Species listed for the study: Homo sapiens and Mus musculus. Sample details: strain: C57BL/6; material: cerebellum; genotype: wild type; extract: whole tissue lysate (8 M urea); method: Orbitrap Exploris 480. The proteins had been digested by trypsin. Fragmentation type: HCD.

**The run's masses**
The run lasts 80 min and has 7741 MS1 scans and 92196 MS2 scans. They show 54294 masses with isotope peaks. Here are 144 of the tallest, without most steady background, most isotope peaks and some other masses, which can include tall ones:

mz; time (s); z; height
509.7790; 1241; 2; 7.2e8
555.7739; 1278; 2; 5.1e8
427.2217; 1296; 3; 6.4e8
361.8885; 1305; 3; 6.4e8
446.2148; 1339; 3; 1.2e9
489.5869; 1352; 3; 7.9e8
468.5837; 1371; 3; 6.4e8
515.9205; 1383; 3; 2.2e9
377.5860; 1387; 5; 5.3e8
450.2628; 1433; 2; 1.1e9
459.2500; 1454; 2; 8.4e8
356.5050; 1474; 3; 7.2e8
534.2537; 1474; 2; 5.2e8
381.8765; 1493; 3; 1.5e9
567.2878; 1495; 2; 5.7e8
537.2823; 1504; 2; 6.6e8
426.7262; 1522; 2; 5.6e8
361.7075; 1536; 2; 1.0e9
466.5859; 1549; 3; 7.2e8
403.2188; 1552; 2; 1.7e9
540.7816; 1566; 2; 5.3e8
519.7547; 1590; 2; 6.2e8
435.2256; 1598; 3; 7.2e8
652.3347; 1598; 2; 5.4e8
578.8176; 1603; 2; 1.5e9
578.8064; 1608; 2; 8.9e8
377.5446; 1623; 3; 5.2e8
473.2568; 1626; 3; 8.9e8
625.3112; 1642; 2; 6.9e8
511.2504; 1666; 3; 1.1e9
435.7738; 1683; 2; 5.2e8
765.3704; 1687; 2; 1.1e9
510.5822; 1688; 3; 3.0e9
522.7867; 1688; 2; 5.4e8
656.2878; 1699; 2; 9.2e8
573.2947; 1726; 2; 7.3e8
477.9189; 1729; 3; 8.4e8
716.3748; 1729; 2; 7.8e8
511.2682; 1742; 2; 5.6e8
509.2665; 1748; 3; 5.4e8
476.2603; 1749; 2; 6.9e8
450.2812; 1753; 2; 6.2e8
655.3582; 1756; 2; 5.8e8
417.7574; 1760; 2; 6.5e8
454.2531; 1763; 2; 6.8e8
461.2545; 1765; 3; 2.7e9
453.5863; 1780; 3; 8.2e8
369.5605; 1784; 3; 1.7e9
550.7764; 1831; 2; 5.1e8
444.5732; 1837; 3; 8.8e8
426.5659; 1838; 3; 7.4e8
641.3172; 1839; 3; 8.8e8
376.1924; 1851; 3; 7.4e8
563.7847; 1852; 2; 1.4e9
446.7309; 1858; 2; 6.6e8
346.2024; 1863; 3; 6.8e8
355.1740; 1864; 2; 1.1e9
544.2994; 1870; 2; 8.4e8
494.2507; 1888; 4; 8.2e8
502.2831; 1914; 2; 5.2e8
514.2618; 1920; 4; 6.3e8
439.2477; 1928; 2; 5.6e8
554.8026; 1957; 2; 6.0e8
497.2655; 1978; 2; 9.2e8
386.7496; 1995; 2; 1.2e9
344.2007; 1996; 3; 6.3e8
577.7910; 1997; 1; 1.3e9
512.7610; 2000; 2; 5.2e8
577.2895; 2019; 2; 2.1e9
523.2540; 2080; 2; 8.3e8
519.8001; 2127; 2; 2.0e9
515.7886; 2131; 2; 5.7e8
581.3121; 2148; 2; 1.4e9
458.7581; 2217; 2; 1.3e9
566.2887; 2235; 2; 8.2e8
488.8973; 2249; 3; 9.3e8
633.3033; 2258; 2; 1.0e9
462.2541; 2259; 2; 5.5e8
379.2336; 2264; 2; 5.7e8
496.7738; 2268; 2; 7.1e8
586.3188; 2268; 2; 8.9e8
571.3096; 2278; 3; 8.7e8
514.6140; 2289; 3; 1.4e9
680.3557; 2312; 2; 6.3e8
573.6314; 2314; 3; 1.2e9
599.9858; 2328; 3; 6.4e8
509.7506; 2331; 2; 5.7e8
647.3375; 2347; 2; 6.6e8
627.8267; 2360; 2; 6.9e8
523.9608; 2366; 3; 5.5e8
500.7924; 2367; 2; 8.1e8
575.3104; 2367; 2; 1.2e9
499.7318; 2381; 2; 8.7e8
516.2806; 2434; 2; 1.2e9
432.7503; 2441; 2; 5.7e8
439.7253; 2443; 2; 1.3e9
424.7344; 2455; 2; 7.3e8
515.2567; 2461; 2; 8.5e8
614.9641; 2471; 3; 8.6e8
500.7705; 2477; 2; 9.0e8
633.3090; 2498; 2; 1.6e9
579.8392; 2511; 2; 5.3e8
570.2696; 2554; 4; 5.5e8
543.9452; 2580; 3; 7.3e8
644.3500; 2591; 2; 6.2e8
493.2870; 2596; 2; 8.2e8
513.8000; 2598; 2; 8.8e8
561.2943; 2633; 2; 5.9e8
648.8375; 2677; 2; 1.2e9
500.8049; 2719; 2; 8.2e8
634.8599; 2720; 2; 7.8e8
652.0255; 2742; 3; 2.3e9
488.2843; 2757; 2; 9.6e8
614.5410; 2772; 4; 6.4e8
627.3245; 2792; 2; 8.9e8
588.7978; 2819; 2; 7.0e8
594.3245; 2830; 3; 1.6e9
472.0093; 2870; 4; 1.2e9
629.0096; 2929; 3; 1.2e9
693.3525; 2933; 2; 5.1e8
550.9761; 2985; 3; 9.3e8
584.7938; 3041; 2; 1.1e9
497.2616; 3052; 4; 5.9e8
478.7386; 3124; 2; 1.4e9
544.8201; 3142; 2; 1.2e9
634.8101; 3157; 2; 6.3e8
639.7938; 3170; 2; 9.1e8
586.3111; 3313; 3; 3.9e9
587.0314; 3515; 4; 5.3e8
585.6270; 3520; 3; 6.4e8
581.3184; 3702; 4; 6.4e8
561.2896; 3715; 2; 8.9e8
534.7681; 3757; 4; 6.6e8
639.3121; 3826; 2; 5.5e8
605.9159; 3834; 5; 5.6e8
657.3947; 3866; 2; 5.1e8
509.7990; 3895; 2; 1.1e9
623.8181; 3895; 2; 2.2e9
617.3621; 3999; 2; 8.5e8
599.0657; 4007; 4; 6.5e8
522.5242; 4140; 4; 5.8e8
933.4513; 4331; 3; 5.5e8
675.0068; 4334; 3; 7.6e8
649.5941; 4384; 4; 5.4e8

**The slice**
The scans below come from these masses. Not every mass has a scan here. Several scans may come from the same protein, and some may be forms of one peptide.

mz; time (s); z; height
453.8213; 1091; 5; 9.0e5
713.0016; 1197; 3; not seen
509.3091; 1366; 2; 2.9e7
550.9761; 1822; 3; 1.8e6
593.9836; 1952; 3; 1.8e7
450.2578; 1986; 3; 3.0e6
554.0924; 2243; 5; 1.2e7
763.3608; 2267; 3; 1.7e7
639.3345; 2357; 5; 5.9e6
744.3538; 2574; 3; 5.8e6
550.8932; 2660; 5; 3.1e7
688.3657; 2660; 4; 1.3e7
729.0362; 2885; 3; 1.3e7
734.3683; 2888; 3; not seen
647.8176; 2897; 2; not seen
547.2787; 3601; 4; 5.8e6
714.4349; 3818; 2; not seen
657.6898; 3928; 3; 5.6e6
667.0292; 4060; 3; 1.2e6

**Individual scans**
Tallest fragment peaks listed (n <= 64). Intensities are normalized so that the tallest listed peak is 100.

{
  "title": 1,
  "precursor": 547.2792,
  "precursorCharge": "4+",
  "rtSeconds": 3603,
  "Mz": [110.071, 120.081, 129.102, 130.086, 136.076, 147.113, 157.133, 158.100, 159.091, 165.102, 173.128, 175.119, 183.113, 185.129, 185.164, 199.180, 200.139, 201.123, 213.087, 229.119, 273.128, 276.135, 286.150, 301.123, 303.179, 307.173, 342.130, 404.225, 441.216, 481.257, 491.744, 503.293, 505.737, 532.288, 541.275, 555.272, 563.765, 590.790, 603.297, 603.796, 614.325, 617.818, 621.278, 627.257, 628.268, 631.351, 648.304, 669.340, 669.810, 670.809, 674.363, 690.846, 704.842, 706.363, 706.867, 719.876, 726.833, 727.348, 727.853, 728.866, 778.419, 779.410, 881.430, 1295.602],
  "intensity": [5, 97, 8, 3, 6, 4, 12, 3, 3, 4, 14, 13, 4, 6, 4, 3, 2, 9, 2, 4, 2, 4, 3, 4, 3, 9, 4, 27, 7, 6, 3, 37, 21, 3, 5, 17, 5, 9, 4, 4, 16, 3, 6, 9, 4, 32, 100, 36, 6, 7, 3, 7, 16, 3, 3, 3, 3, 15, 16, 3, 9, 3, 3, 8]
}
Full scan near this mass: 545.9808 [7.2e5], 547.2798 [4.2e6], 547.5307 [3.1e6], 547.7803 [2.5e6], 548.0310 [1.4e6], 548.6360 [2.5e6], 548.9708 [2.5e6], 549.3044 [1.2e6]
Candidates: {"FRDLHPDEVADLFQVTQR": "99%"}
Protein: Bis(5'-adenosyl)-triphosphatase (Fhit, O89106)
Assignments:
  175.119 y1
  303.179 y2
  404.225 y3
  503.293 y4
  631.351 y5
  778.419 y6
  532.288 b4
  669.340 b5
  881.430 b7
  441.216 b7^2
  505.737 b8^2
  555.272 b9^2
  590.790 b10^2
  1295.602 b11
  648.304 b11^2
  704.842 b12^2
  286.150 y2-NH3
  614.325 y5-NH3
  307.173 y5-H2O^2
  173.128 internal VT-CO
  183.113 internal VT-H2O
  201.123 internal VT
  213.087 internal PD
  229.119 internal DL
  276.135 internal FQ
  342.130 internal PDE
  627.257 internal PDEVAD
  110.071 H immonium
  120.081 F immonium

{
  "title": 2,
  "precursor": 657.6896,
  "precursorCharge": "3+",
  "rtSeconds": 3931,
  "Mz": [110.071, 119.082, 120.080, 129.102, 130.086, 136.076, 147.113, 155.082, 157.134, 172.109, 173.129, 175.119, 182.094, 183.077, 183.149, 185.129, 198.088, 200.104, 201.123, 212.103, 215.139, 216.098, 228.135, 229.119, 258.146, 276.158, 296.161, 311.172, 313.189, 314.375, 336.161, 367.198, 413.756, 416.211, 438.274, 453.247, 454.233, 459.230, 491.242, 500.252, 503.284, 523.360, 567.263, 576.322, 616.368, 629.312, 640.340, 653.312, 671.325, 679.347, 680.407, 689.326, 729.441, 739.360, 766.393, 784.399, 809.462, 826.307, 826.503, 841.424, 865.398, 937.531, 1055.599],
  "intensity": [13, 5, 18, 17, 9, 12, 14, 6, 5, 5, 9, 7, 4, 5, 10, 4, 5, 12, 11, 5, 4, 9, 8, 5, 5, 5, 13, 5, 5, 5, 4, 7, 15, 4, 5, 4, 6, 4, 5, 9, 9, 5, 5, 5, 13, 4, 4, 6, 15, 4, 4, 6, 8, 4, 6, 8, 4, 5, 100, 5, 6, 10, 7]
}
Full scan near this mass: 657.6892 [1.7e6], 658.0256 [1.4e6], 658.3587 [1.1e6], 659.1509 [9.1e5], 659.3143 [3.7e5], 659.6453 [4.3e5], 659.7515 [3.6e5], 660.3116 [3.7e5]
Candidates: {"QALASMSLNTQPILNLEK": "99%"}
Protein: MAP kinase-activating death domain protein (Madd, Q80U28)
Assignments:
  147.113 y1
  276.158 y2
  503.284 y4
  616.368 y5
  826.503 y7
  413.756 y7^2
  1055.599 y9
  200.104 b2
  313.189 b3
  689.326 b7
  129.102 y1-H2O
  130.086 y1-NH3
  258.146 y2-H2O
  937.531 y8-NH3
  576.322 y10-H2O^2
  182.094 b2-H2O
  183.077 b2-NH3
  296.161 b3-NH3
  367.198 b4-NH3
  453.247 b5-H2O
  454.233 b5-NH3
  671.325 b7-H2O
  784.399 b8-H2O
  172.109 a2
  157.134 internal AL-CO
  173.129 internal SL-CO
  185.129 internal AL
  198.088 internal NT-H2O
  201.123 internal SL
  216.098 internal NT
  228.135 internal LN
  416.211 internal SLNT
  438.274 internal PILN

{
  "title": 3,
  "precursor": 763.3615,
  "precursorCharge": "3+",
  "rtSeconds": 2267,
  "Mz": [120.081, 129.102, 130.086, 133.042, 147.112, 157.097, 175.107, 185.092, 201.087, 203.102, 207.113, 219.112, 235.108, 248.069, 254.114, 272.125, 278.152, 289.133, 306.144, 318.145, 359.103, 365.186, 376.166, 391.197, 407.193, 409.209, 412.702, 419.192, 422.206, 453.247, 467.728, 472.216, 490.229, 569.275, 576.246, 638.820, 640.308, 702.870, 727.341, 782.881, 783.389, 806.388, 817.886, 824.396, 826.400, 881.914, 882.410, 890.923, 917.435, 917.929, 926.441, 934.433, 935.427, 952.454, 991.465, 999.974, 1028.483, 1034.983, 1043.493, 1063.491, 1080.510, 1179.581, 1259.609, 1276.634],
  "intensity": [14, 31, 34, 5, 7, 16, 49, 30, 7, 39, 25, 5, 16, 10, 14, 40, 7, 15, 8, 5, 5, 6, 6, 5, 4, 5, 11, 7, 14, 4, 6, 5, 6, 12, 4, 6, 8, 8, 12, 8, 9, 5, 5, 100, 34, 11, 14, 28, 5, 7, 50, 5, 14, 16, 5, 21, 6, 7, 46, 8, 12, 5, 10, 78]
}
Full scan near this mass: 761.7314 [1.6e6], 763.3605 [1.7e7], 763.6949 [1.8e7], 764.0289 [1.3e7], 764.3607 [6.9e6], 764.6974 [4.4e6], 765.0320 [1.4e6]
Candidates: {"TTSFAESC[+57.0215]KPVQQPSAFGSMK": "99%"}
Protein: Glycogen synthase kinase-3 beta (Gsk3b, Q9WV60)
Assignments:
  147.112 y1
  278.152 y2
  365.186 y3
  422.206 y4
  569.275 y5
  640.308 y6
  727.341 y7
  824.396 y8
  412.702 y8^2
  952.454 y9
  1080.510 y10
  1179.581 y11
  1276.634 y12
  638.820 y12^2
  702.870 y13^2
  782.881 y14^2
  826.400 y15^2
  890.923 y16^2
  926.441 y17^2
  999.974 y18^2
  1043.493 y19^2
  203.102 b2
  129.102 y1-H2O
  130.086 y1-NH3
  806.388 y8-H2O
  935.427 y9-NH3
  467.728 y9-H2O^2
  1063.491 y10-NH3
  1259.609 y12-NH3
  817.886 y15-NH3^2
  881.914 y16-H2O^2
  882.410 y16-NH3^2
  917.435 y17-H2O^2
  917.929 y17-NH3^2
  991.465 y18-NH3^2
  1034.983 y19-NH3^2
  185.092 b2-H2O
  272.125 b3-H2O
  419.192 b4-H2O
  490.229 b5-H2O
  175.107 a2
  201.087 internal AE
  207.113 internal SF-CO
  219.112 internal FA
  235.108 internal SF
  248.069 internal SC[+57.0215]
  289.133 internal C[+57.0215]K
  306.144 internal SFA
  376.166 internal SC[+57.0215]K
  407.193 internal TSFA
  453.247 internal PVQQ
  120.081 F immonium
  133.042 C(cam) immonium
  783.389 y14^2 isotope

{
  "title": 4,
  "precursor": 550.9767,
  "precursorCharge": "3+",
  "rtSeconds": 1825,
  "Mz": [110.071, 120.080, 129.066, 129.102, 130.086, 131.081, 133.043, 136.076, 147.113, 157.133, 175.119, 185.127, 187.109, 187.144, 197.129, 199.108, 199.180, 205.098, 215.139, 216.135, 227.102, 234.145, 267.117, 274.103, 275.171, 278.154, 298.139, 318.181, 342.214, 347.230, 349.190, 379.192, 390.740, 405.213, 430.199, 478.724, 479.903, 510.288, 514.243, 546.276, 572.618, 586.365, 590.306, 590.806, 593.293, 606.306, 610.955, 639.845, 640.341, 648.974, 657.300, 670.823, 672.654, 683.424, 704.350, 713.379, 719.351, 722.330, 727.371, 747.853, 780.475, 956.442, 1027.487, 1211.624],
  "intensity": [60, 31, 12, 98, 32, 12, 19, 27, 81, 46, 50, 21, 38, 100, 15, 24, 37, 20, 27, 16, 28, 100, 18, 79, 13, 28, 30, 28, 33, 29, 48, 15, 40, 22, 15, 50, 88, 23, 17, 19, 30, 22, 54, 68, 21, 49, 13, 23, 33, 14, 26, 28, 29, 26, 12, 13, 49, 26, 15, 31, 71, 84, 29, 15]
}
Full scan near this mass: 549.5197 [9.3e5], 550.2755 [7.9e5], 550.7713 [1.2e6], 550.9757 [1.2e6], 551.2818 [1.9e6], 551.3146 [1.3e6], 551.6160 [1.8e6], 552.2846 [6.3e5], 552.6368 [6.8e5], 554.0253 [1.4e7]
Candidates: {"LLNVNTSEPPPVSRK": "90%"}
Protein: TBC1 domain family member 20 (Tbc1d20, Q9D9I4)
Assignments:
  147.113 y1
  586.365 y5
  683.424 y6
  342.214 y6^2
  780.475 y7
  390.740 y7^2
  1211.624 y11
  129.102 y1-H2O
  130.086 y1-NH3
  199.180 a2
Probably mixed in: TLPEALAPHETERTS, 3+, precursor 551.28. Ions: b2 215.139, y5 593.293, y6 722.330, y8 956.442, y9 1027.487

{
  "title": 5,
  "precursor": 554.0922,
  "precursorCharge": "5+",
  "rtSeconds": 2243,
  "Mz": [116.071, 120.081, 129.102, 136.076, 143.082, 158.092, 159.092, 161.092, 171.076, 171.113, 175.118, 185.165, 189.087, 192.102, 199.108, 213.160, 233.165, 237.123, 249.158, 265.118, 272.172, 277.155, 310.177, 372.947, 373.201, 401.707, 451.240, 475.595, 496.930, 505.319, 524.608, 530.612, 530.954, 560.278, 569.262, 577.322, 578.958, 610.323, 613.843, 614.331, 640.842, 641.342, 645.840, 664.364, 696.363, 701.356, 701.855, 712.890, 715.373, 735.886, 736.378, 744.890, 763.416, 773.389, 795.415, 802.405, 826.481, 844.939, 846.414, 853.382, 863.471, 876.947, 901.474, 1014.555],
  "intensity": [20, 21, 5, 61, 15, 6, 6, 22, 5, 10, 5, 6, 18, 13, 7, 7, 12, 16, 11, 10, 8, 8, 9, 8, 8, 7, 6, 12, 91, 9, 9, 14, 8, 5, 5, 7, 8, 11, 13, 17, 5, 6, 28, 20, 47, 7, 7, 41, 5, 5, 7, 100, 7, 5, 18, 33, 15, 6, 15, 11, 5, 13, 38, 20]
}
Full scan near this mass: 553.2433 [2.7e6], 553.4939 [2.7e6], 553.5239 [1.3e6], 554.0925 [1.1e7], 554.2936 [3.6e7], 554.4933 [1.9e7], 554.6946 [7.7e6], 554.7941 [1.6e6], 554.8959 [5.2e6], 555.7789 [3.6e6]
Candidates: {"STSQRIEVLYTPTAM[+15.9949]IRPEPAHPR": "99%"}
Protein: Cell adhesion molecule 3 (Cadm3, Q99N28)
Assignments:
  175.118 y1
  272.172 y2
  577.322 y5
  610.323 y10^2
  645.840 y11^2
  696.363 y12^2
  744.890 y13^2
  496.930 y13^3
  795.415 y14^2
  530.612 y14^3
  876.947 y15^2
  189.087 b2
  560.278 b5
  802.405 b7
  401.707 b7^2
  901.474 b8
  451.240 b8^2
  1014.555 b9
  158.092 y1-NH3
  613.843 y11-CH4SO^2
  664.364 y12-CH4SO^2
  712.890 y13-CH4SO^2
  735.886 y13-H2O^2
  736.378 y13-NH3^2
  763.416 y14-CH4SO^2
  171.076 b2-H2O
  161.092 a2
  171.113 internal TP-CO
  185.165 internal VL-CO
  199.108 internal TP
  213.160 internal VL
  237.123 internal YT-CO
  249.158 internal LY-CO
  265.118 internal YT
  277.155 internal LY
  136.076 Y immonium

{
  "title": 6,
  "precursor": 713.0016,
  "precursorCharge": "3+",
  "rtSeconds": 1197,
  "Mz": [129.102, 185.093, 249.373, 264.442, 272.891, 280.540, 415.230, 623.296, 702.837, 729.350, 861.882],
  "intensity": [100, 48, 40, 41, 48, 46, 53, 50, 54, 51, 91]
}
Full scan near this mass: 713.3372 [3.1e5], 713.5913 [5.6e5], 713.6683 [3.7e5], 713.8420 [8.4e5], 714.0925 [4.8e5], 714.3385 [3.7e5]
Candidates: {"GDQELHGDQTRIQEDPNGK": "60%", "anything else": "40%"}
Protein: Cell adhesion molecule 3 (Cadm3, Q99N28), if the peptide is right
Assignments:
  415.230 y4
  729.350 y13^2
  861.882 b15^2
  129.102 y1-H2O

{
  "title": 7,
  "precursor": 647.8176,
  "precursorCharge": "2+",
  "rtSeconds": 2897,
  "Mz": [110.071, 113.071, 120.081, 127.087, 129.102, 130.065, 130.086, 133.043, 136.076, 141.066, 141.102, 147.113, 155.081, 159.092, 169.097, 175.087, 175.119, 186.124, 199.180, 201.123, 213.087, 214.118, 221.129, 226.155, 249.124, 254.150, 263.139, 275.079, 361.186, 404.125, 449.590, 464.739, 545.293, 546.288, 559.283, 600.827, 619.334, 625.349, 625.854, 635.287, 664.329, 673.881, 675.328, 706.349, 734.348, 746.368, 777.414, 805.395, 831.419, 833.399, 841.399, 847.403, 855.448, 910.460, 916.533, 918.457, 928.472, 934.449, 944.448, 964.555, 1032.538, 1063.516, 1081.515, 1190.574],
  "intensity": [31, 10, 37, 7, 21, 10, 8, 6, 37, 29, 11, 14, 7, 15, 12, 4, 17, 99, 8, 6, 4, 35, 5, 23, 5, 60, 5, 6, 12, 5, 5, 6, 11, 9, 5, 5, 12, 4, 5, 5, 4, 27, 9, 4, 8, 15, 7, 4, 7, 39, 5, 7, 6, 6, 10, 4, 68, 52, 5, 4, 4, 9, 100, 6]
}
Candidates: {"NVFTSAEELER": "99%"}
Protein: Protein eva-1 homolog A (Eva1a, Q91WM6) (or a close relative)
Assignments:
  175.119 y1
  546.288 y4
  675.328 y5
  746.368 y6
  833.399 y7
  934.449 y8
  1081.515 y9
  214.118 b2
  361.186 b3
  186.124 a2
  221.129 internal FT-CO
  249.124 internal FT
  120.081 F immonium

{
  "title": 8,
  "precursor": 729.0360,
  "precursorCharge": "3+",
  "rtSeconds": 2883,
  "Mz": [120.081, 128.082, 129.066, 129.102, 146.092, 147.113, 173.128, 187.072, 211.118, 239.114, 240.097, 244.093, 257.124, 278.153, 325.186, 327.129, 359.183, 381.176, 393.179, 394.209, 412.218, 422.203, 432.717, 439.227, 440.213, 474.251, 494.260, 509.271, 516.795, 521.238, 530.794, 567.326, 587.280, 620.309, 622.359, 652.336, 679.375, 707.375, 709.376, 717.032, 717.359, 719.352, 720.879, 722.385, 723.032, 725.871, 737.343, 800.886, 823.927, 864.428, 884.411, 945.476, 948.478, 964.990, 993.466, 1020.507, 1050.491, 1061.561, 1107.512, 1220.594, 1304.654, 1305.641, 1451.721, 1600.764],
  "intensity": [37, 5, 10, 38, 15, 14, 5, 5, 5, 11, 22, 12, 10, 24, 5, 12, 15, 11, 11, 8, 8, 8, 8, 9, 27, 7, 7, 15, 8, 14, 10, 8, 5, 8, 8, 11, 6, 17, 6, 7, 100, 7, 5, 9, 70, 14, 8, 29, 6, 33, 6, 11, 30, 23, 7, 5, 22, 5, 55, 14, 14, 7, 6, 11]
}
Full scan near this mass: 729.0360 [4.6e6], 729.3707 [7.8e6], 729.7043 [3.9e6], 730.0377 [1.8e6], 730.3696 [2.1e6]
Candidates: {"QQSIKPGPELGGEFPVQDMK": "99%"}
Protein: MAP kinase-activating death domain protein (Madd, Q80U28)
Assignments:
  147.113 y1
  278.153 y2
  393.179 y3
  521.238 y4
  620.309 y5
  717.359 y6
  359.183 y6^2
  864.428 y7
  432.717 y7^2
  993.466 y8
  1050.491 y9
  1107.512 y10
  1220.594 y11
  1600.764 y15
  800.886 y15^2
  964.990 y18^2
  257.124 b2
  129.102 y1-H2O
  1020.507 y19-NH3^2
  239.114 b2-H2O
  240.097 b2-NH3
  327.129 b3-NH3
  439.227 b4-H2O
  440.213 b4-NH3
  567.326 b5-H2O
  722.385 b7-NH3
  948.478 b9-NH3
  474.251 b9-H2O^2
  1061.561 b10-NH3
  530.794 b10-H2O^2
  1304.654 b13-NH3
  652.336 b13-H2O^2
  1451.721 b14-NH3
  725.871 b14-H2O^2
  823.927 b16-H2O^2
  945.476 b18-H2O^2
  723.032 precursor-H2O^3
  187.072 internal GE
  244.093 internal QD
  325.186 internal PVQ
  381.176 internal PGPE
  494.260 internal PGPEL
  120.081 F immonium

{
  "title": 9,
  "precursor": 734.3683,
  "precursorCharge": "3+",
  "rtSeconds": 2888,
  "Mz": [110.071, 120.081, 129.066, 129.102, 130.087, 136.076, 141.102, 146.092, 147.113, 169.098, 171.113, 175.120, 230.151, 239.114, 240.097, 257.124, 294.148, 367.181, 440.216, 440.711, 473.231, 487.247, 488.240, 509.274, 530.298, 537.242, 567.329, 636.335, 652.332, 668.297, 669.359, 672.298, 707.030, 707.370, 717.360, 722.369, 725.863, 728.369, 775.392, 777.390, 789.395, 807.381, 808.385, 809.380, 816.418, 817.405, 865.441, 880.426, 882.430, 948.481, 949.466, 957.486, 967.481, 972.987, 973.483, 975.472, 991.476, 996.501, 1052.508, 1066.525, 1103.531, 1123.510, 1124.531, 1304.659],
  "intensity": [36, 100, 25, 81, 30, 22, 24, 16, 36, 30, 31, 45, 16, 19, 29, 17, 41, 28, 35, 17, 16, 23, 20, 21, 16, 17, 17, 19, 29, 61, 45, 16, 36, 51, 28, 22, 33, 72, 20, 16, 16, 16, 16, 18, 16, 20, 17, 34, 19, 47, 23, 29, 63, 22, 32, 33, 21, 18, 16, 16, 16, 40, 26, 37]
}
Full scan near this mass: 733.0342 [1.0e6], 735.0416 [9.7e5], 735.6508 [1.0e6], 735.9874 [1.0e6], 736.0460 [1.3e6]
Relative to scan 8, the neutral mass is about 16.00 Da heavier. Shared peaks include that scan's b2 and y1. Shifted by that mass, divided by the ion's charge: scan 8's y2 to 294.148, y6^2 to 367.181, y7 to 880.426, y7^2 to 440.711, y10 to 1123.510.
Candidates: {"QQSIKPGPELGGEFPVQDM[+15.9949]K": "90%"}
Protein: MAP kinase-activating death domain protein (Madd, Q80U28)
Assignments:
  147.113 y1
  294.148 y2
  367.181 y6^2
  880.426 y7
  440.711 y7^2
  1123.510 y10
  972.987 y18^2
  257.124 b2
  129.102 y1-H2O
  130.087 y1-NH3
  230.151 y2-CH4SO
  669.359 y6-CH4SO
  239.114 b2-H2O
  240.097 b2-NH3
  440.216 b4-NH3
  567.329 b5-H2O
  948.481 b9-NH3
  1304.659 b13-NH3
  652.332 b13-H2O^2
  725.863 b14-H2O^2
  728.369 precursor-H2O^3
  120.081 F immonium
  973.483 y18^2 isotope

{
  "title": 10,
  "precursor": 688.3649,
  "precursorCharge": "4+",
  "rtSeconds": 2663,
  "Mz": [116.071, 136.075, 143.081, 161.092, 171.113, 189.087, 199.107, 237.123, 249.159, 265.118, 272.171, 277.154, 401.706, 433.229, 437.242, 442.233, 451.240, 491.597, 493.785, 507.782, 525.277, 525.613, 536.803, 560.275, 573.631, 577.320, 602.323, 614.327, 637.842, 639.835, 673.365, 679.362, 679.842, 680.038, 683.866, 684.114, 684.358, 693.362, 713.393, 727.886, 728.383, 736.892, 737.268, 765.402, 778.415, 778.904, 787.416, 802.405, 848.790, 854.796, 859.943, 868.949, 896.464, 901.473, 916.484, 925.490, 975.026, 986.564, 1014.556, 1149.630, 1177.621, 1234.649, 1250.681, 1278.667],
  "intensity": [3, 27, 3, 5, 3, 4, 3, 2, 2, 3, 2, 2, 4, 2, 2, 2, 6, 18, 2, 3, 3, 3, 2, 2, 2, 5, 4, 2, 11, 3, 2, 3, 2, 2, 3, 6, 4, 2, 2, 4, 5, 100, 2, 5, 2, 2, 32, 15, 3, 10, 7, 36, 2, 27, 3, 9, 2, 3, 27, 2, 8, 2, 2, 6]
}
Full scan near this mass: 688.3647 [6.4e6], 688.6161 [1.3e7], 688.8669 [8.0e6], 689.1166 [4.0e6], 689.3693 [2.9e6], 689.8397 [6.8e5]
Relative to scan 5, this peptide measures about 15.99 Da lighter. Shared peaks include that scan's b5, b7, b7^2, b8, b8^2, b9, y2 and y5. Shifted by that mass, divided by the ion's charge: scan 5's y10^2 to 602.323, y11^2 to 637.842, y13^2 to 736.892, y13^3 to 491.597, y14^2 to 787.416.
Candidates: {"STSQRIEVLYTPTAMIRPEPAHPR": "99%"}
Protein: Cell adhesion molecule 3 (Cadm3, Q99N28)
Assignments:
  272.171 y2
  577.320 y5
  536.803 y9^2
  602.323 y10^2
  637.842 y11^2
  736.892 y13^2
  491.597 y13^3
  787.416 y14^2
  525.277 y14^3
  868.949 y15^2
  925.490 y16^2
  975.026 y17^2
  693.362 y18^3
  854.796 y22^3
  189.087 b2
  560.275 b5
  673.365 b6
  802.405 b7
  401.706 b7^2
  901.473 b8
  451.240 b8^2
  1014.556 b9
  507.782 b9^2
  1177.621 b10
  1278.667 b11
  639.835 b11^2
  896.464 b16^2
  727.886 y13-H2O^2
  728.383 y13-NH3^2
  778.415 y14-H2O^2
  778.904 y14-NH3^2
  859.943 y15-H2O^2
  916.484 y16-H2O^2
  442.233 b8-H2O^2
  679.362 b12-H2O^2
  765.402 b14-H2O^2
  161.092 a2
  986.564 a9
  1149.630 a10
  683.866 precursor-H2O^4
  684.114 precursor-NH3^4
  171.113 internal TP-CO
  199.107 internal TP
  237.123 internal YT-CO
  249.159 internal LY-CO
  265.118 internal YT
  277.154 internal LY
  136.075 Y immonium
  525.613 y14^3 isotope
  684.358 precursor-NH3^4 isotope

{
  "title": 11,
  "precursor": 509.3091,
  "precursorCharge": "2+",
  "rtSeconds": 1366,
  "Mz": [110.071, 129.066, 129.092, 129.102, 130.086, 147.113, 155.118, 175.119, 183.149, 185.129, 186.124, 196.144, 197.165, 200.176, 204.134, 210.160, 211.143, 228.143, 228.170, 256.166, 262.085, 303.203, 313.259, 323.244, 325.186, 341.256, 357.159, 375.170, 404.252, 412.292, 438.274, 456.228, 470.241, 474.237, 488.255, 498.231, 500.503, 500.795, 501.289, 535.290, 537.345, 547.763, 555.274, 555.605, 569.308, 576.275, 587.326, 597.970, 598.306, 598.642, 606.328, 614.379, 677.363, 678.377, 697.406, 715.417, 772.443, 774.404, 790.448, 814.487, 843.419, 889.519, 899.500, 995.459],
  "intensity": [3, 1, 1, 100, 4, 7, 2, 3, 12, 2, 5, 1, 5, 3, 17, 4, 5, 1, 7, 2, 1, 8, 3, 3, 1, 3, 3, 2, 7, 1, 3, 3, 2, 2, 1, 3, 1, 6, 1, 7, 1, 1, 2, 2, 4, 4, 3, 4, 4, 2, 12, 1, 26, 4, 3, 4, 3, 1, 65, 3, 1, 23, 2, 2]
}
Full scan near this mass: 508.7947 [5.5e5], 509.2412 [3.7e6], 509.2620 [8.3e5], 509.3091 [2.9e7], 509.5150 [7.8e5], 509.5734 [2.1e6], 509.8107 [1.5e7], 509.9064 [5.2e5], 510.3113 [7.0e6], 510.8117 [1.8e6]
Candidates: {"KVIAAMTVGK": "99%"}
Protein: AP-2 complex subunit beta (Ap2b1, Q9DBG3)
Assignments:
  147.113 y1
  204.134 y2
  303.203 y3
  404.252 y4
  535.290 y5
  606.328 y6
  677.363 y7
  790.448 y8
  889.519 y9
  228.170 b2
  341.256 b3
  412.292 b4
  715.417 b7
  814.487 b8
  129.102 y1-H2O
  130.086 y1-NH3
  186.124 y2-H2O
  772.443 y8-H2O
  210.160 b2-H2O
  211.143 b2-NH3
  323.244 b3-H2O
  697.406 b7-H2O
  200.176 a2
  313.259 a3
  500.795 precursor-NH3^2
  185.129 internal IA
  256.166 internal IAA
  375.170 internal AAMT

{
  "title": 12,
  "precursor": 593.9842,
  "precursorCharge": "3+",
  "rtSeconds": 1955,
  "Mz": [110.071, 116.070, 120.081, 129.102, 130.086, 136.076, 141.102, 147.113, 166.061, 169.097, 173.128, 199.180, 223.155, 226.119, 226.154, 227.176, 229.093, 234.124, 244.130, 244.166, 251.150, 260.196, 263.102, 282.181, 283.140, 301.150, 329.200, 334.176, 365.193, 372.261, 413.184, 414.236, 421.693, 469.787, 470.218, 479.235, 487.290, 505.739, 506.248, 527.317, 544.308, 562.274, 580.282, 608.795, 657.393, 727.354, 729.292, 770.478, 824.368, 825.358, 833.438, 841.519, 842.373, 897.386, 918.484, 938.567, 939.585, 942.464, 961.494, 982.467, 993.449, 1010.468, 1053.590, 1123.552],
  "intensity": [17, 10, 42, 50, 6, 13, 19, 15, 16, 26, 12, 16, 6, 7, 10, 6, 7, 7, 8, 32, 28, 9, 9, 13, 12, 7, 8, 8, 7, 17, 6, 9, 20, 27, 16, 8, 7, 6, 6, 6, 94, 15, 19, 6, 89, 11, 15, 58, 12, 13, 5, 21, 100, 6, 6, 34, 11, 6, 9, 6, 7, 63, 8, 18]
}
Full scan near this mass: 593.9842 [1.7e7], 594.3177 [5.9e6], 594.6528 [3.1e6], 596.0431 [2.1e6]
Candidates: {"IHNNTFDPALIGDKPK": "99%"}
Protein: MAP kinase-activating death domain protein (Madd, Q80U28)
Assignments:
  147.113 y1
  244.166 y2
  372.261 y3
  487.290 y4
  544.308 y5
  657.393 y6
  329.200 y6^2
  770.478 y7
  841.519 y8
  938.567 y9
  469.787 y9^2
  1053.590 y10
  251.150 b2
  365.193 b3
  479.235 b4
  580.282 b5
  727.354 b6
  842.373 b7
  421.693 b7^2
  470.218 b8^2
  1010.468 b9
  505.739 b9^2
  1123.552 b10
  562.274 b10^2
  129.102 y1-H2O
  130.086 y1-NH3
  226.154 y2-H2O
  824.368 b7-H2O
  825.358 b7-NH3
  413.184 b7-NH3^2
  993.449 b9-NH3
  223.155 a2
  982.467 a9
  141.102 internal PA-CO
  169.097 internal PA
  199.180 internal LI-CO
  227.176 internal LI
  229.093 internal NN
  244.130 internal DK
  263.102 internal FD
  282.181 internal PAL
  301.150 internal GDK
  414.236 internal IGDK
  110.071 H immonium
  120.081 F immonium

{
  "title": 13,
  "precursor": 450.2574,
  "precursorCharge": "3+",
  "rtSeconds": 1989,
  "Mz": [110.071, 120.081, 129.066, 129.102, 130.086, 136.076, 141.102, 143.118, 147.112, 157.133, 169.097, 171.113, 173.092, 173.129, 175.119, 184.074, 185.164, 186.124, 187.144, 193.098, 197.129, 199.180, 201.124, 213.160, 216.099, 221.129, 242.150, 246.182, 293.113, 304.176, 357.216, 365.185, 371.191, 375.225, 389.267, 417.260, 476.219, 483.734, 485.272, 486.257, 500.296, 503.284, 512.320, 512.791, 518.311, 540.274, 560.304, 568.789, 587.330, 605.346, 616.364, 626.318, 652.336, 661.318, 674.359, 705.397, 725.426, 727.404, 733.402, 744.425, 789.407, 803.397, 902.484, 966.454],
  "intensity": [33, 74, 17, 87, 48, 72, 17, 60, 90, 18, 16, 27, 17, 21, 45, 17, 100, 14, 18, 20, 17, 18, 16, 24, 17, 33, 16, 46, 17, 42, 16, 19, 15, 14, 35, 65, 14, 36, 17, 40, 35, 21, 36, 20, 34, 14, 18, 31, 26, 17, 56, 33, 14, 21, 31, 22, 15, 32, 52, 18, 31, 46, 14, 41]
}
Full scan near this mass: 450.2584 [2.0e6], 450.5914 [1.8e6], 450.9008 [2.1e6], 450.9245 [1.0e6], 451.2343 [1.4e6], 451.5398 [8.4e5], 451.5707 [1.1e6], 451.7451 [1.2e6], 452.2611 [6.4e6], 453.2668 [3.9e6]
Candidates: {"RFLTSQLQEVK": "99%"}
Protein: Golgin subfamily A member 1 (Golga1, Q9CW79)
Assignments:
  147.112 y1
  246.182 y2
  375.225 y3
  503.284 y4
  616.364 y5
  744.425 y6
  304.176 b2
  417.260 b3
  518.311 b4
  605.346 b5
  733.402 b6
  129.102 y1-H2O
  130.086 y1-NH3
  357.216 y3-H2O
  485.272 y4-H2O
  486.257 y4-NH3
  727.404 y6-NH3
  500.296 b4-H2O
  587.330 b5-H2O
  389.267 a3
  371.191 internal LQE
  120.081 F immonium

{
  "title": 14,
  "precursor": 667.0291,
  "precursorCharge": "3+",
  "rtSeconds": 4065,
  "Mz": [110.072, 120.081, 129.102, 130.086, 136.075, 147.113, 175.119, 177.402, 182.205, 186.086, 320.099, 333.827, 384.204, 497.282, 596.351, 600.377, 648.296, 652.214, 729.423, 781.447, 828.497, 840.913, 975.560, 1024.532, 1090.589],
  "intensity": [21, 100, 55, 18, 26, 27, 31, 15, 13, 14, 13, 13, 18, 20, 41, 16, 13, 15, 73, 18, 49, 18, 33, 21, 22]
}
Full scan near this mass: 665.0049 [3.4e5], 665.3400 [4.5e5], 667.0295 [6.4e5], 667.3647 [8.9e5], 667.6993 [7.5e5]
Candidates: {"FHVLVANQDFVENVLVR": "99%"}
Protein: Target of Myb1 membrane trafficking protein (Tom1, O88746)
Assignments:
  175.119 y1
  600.377 y5
  729.423 y6
  828.497 y7
  975.560 y8
  1090.589 y9
  384.204 b3
  497.282 b4
  596.351 b5
  781.447 b7
  1024.532 b9
  186.086 internal AN
  110.072 H immonium
  120.081 F immonium

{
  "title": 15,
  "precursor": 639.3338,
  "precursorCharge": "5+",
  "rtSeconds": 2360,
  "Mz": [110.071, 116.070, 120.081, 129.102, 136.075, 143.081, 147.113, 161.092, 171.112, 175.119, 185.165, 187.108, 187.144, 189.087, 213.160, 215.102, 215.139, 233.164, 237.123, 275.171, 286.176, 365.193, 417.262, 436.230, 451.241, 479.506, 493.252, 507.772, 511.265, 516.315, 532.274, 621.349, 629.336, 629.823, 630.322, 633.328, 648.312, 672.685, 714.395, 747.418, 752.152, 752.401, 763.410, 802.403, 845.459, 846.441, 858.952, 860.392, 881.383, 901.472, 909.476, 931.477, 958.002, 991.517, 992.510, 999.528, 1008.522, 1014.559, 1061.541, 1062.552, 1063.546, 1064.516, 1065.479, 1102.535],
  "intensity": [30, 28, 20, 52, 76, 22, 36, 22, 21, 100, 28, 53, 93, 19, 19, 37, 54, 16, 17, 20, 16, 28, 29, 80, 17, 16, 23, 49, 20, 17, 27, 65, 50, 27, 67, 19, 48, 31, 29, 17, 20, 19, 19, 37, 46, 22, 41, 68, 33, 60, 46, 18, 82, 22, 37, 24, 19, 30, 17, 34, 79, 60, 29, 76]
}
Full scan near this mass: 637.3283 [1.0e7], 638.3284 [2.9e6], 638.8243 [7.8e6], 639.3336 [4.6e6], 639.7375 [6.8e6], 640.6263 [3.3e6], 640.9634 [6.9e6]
Relative to scan 10, this peptide measures about 442.20 Da heavier. The peaks in common include that scan's b2, b7, b8, b8^2 and b9. Shifted by that mass, divided by the ion's charge: that scan's y11^2 to 858.952 (y15^2 here), y13^2 to 958.002 (y17^2 here), y14^2 to 1008.522 (y18^2 here), y14^3 to 672.685 (y18^3 here).
Candidates: {"STSQRIEVLYTPTAMIRPEPAHPREGQK": "90%"}
Protein: Cell adhesion molecule 3 (Cadm3, Q99N28)
Assignments:
  147.113 y1
  275.171 y2
  714.395 y6
  858.952 y15^2
  909.476 y16^2
  958.002 y17^2
  1008.522 y18^2
  672.685 y18^3
  189.087 b2
  802.403 b7
  901.472 b8
  451.241 b8^2
  1014.559 b9
  129.102 y1-H2O
  999.528 y18-H2O^2
  161.092 a2
  110.071 H immonium
  136.075 Y immonium

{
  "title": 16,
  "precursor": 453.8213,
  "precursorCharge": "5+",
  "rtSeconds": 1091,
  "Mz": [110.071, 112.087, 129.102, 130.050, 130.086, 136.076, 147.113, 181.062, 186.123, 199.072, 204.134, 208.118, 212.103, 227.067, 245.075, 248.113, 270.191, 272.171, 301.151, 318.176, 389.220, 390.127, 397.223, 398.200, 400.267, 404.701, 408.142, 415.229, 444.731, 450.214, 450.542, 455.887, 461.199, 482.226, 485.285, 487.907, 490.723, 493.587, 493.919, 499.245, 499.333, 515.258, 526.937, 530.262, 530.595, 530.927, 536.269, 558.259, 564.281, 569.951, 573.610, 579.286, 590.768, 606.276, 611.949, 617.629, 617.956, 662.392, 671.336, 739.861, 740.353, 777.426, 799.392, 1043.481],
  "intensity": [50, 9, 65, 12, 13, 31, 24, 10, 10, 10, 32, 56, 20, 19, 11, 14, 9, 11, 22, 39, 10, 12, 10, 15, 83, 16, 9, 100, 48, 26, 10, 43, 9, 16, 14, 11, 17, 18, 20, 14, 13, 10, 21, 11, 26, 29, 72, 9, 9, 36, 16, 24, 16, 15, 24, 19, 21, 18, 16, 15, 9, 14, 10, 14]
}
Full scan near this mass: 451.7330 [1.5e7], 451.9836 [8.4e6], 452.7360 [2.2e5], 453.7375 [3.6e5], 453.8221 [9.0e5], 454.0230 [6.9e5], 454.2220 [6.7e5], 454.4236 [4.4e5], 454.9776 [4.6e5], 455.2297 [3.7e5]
Candidates: {"KGDQELHGDQTRIQEDPNGK": "99%"}
Protein: Cell adhesion molecule 3 (Cadm3, Q99N28)
Assignments:
  147.113 y1
  204.134 y2
  318.176 y3
  415.229 y4
  208.118 y4^2
  530.262 y5
  569.951 y15^3
  186.123 b2
  301.151 b3
  558.259 b5
  671.336 b6
  404.701 b7^2
  490.723 b9^2
  455.887 b12^3
  739.861 b13^2
  493.587 b13^3
  536.269 b14^3
  579.286 b15^3
  617.629 b16^3
  129.102 y1-H2O
  130.086 y1-NH3
  398.200 y4-NH3
  450.214 precursor-H2O^5
  212.103 internal PN
  227.067 internal ED-H2O
  245.075 internal ED
  270.191 internal RI
  110.071 H immonium
  112.087 R-NH3 immonium
  493.919 b13^3 isotope

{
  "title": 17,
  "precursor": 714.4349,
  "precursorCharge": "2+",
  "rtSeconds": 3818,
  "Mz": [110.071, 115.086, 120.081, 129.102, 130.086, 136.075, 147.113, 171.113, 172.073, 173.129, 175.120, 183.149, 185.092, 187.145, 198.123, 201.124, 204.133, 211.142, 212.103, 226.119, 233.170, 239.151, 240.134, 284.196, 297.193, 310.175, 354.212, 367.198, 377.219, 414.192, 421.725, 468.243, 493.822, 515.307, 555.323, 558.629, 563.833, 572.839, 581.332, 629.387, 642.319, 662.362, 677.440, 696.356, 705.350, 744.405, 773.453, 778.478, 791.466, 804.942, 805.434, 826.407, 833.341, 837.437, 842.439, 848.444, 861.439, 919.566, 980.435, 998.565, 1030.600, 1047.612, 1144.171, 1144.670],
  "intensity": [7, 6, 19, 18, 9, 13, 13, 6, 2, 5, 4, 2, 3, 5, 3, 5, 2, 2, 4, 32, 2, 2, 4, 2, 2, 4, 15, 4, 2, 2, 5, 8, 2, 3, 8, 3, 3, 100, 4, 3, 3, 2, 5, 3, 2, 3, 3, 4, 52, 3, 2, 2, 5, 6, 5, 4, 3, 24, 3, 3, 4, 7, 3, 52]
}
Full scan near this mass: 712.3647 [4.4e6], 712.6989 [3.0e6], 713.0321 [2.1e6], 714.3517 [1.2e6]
Candidates: {"LGIPQKPIITGYK": "99%"}
Protein: Cell adhesion molecule 3 (Cadm3, Q99N28)
Assignments:
  147.113 y1
  310.175 y2
  367.198 y3
  468.243 y4
  581.332 y5
  791.466 y7
  919.566 y8
  1047.612 y9
  1144.670 y10
  572.839 y10^2
  629.387 y11^2
  171.113 b2
  284.196 b3
  129.102 y1-H2O
  130.086 y1-NH3
  773.453 y7-H2O
  1030.600 y9-NH3
  515.307 y9-H2O^2
  563.833 y10-H2O^2
  183.149 internal IP-CO
  198.123 internal PQ-CO
  211.142 internal IP
  226.119 internal PQ
  354.212 internal PQK
  136.075 Y immonium

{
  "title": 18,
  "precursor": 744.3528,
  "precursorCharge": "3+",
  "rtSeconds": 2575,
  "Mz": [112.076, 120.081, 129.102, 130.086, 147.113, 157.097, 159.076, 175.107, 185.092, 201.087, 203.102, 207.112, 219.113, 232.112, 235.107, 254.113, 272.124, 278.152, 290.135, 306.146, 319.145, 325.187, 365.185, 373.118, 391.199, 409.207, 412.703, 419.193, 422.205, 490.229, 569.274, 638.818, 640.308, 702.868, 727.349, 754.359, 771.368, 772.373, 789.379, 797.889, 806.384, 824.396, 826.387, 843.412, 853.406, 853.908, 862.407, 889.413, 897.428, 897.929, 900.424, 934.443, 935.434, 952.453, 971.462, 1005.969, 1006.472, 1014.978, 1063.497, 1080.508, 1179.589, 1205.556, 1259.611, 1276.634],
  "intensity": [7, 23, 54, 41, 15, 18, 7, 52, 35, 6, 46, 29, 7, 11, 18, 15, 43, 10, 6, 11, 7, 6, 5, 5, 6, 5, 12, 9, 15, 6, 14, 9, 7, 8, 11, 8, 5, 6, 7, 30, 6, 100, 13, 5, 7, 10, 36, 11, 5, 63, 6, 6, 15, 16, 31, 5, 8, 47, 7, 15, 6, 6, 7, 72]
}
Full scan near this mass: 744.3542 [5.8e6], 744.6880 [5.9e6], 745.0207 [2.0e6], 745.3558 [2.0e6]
Compared with scan 3, this peptide measures about 57.03 Da lighter. Recurring here: that scan's y8, y8^2, y9, y10, y11, y12, y12^2 and y13^2. Shifted by that mass, divided by the ion's charge: that scan's y15^2 to 797.889, y16^2 to 862.407, y17^2 to 897.929, y18^2 to 971.462, y19^2 to 1014.978.
Candidates: {"TTSFAESCKPVQQPSAFGSMK": "99%"}
Protein: Glycogen synthase kinase-3 beta (Gsk3b, Q9WV60)
Assignments:
  147.113 y1
  278.152 y2
  365.185 y3
  422.205 y4
  569.274 y5
  640.308 y6
  727.349 y7
  824.396 y8
  412.703 y8^2
  952.453 y9
  1080.508 y10
  1179.589 y11
  1276.634 y12
  638.818 y12^2
  702.868 y13^2
  797.889 y15^2
  862.407 y16^2
  897.929 y17^2
  971.462 y18^2
  1014.978 y19^2
  203.102 b2
  290.135 b3
  129.102 y1-H2O
  130.086 y1-NH3
  806.384 y8-H2O
  934.443 y9-H2O
  935.434 y9-NH3
  1063.497 y10-NH3
  1259.611 y12-NH3
  789.379 y15-NH3^2
  853.406 y16-H2O^2
  889.413 y17-NH3^2
  1005.969 y19-H2O^2
  1006.472 y19-NH3^2
  185.092 b2-H2O
  272.124 b3-H2O
  419.193 b4-H2O
  490.229 b5-H2O
  175.107 a2
  159.076 internal SA
  201.087 internal AE
  207.112 internal SF-CO
  219.113 internal FA
  232.112 internal CK
  235.107 internal SF
  306.146 internal SFA
  319.145 internal SCK
  325.187 internal PVQ
  120.081 F immonium
  853.908 y16-H2O^2 isotope

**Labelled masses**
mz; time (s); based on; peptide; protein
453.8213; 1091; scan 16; KGDQELHGDQTRIQEDPNGK; Cadm3
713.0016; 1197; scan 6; GDQELHGDQTRIQEDPNGK (uncertain); Cadm3, if the peptide is right
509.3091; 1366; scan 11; KVIAAMTVGK; Ap2b1
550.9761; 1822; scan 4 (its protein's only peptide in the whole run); LLNVNTSEPPPVSRK; Tbc1d20 (rests on one peptide)
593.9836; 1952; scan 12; IHNNTFDPALIGDKPK; Madd
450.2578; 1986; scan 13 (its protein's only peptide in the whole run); RFLTSQLQEVK; Golga1 (rests on one peptide)
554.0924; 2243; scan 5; STSQRIEVLYTPTAM[+15.9949]IRPEPAHPR; Cadm3
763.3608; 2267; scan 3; TTSFAESC[+57.0215]KPVQQPSAFGSMK; Gsk3b
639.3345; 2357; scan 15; STSQRIEVLYTPTAMIRPEPAHPREGQK; Cadm3
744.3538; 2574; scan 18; TTSFAESCKPVQQPSAFGSMK; Gsk3b
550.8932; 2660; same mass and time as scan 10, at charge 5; STSQRIEVLYTPTAMIRPEPAHPR; Cadm3
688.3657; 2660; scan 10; STSQRIEVLYTPTAMIRPEPAHPR; Cadm3
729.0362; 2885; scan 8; QQSIKPGPELGGEFPVQDMK; Madd
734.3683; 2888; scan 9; QQSIKPGPELGGEFPVQDM[+15.9949]K; Madd
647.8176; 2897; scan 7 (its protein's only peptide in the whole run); NVFTSAEELER; Eva1a (or a close relative) (rests on one peptide)
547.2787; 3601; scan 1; FRDLHPDEVADLFQVTQR; Fhit
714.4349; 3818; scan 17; LGIPQKPIITGYK; Cadm3
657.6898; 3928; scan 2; QALASMSLNTQPILNLEK; Madd
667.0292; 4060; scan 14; FHVLVANQDFVENVLVR; Tom1

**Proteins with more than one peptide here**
- Scans 2, 8, 9 and 12: 3 peptides of MAP kinase-activating death domain protein (Madd, Q80U28). These scans cover residues 429-446, 565-580 and 1529-1548 of its 1577 residues.
- Scans 5, 10, 15, 16 and 17: 4 peptides of Cell adhesion molecule 3 (Cadm3, Q99N28). These scans cover residues 125-137, 165-184 and 220-247 of its 396 residues. Scan 6 may belong here too.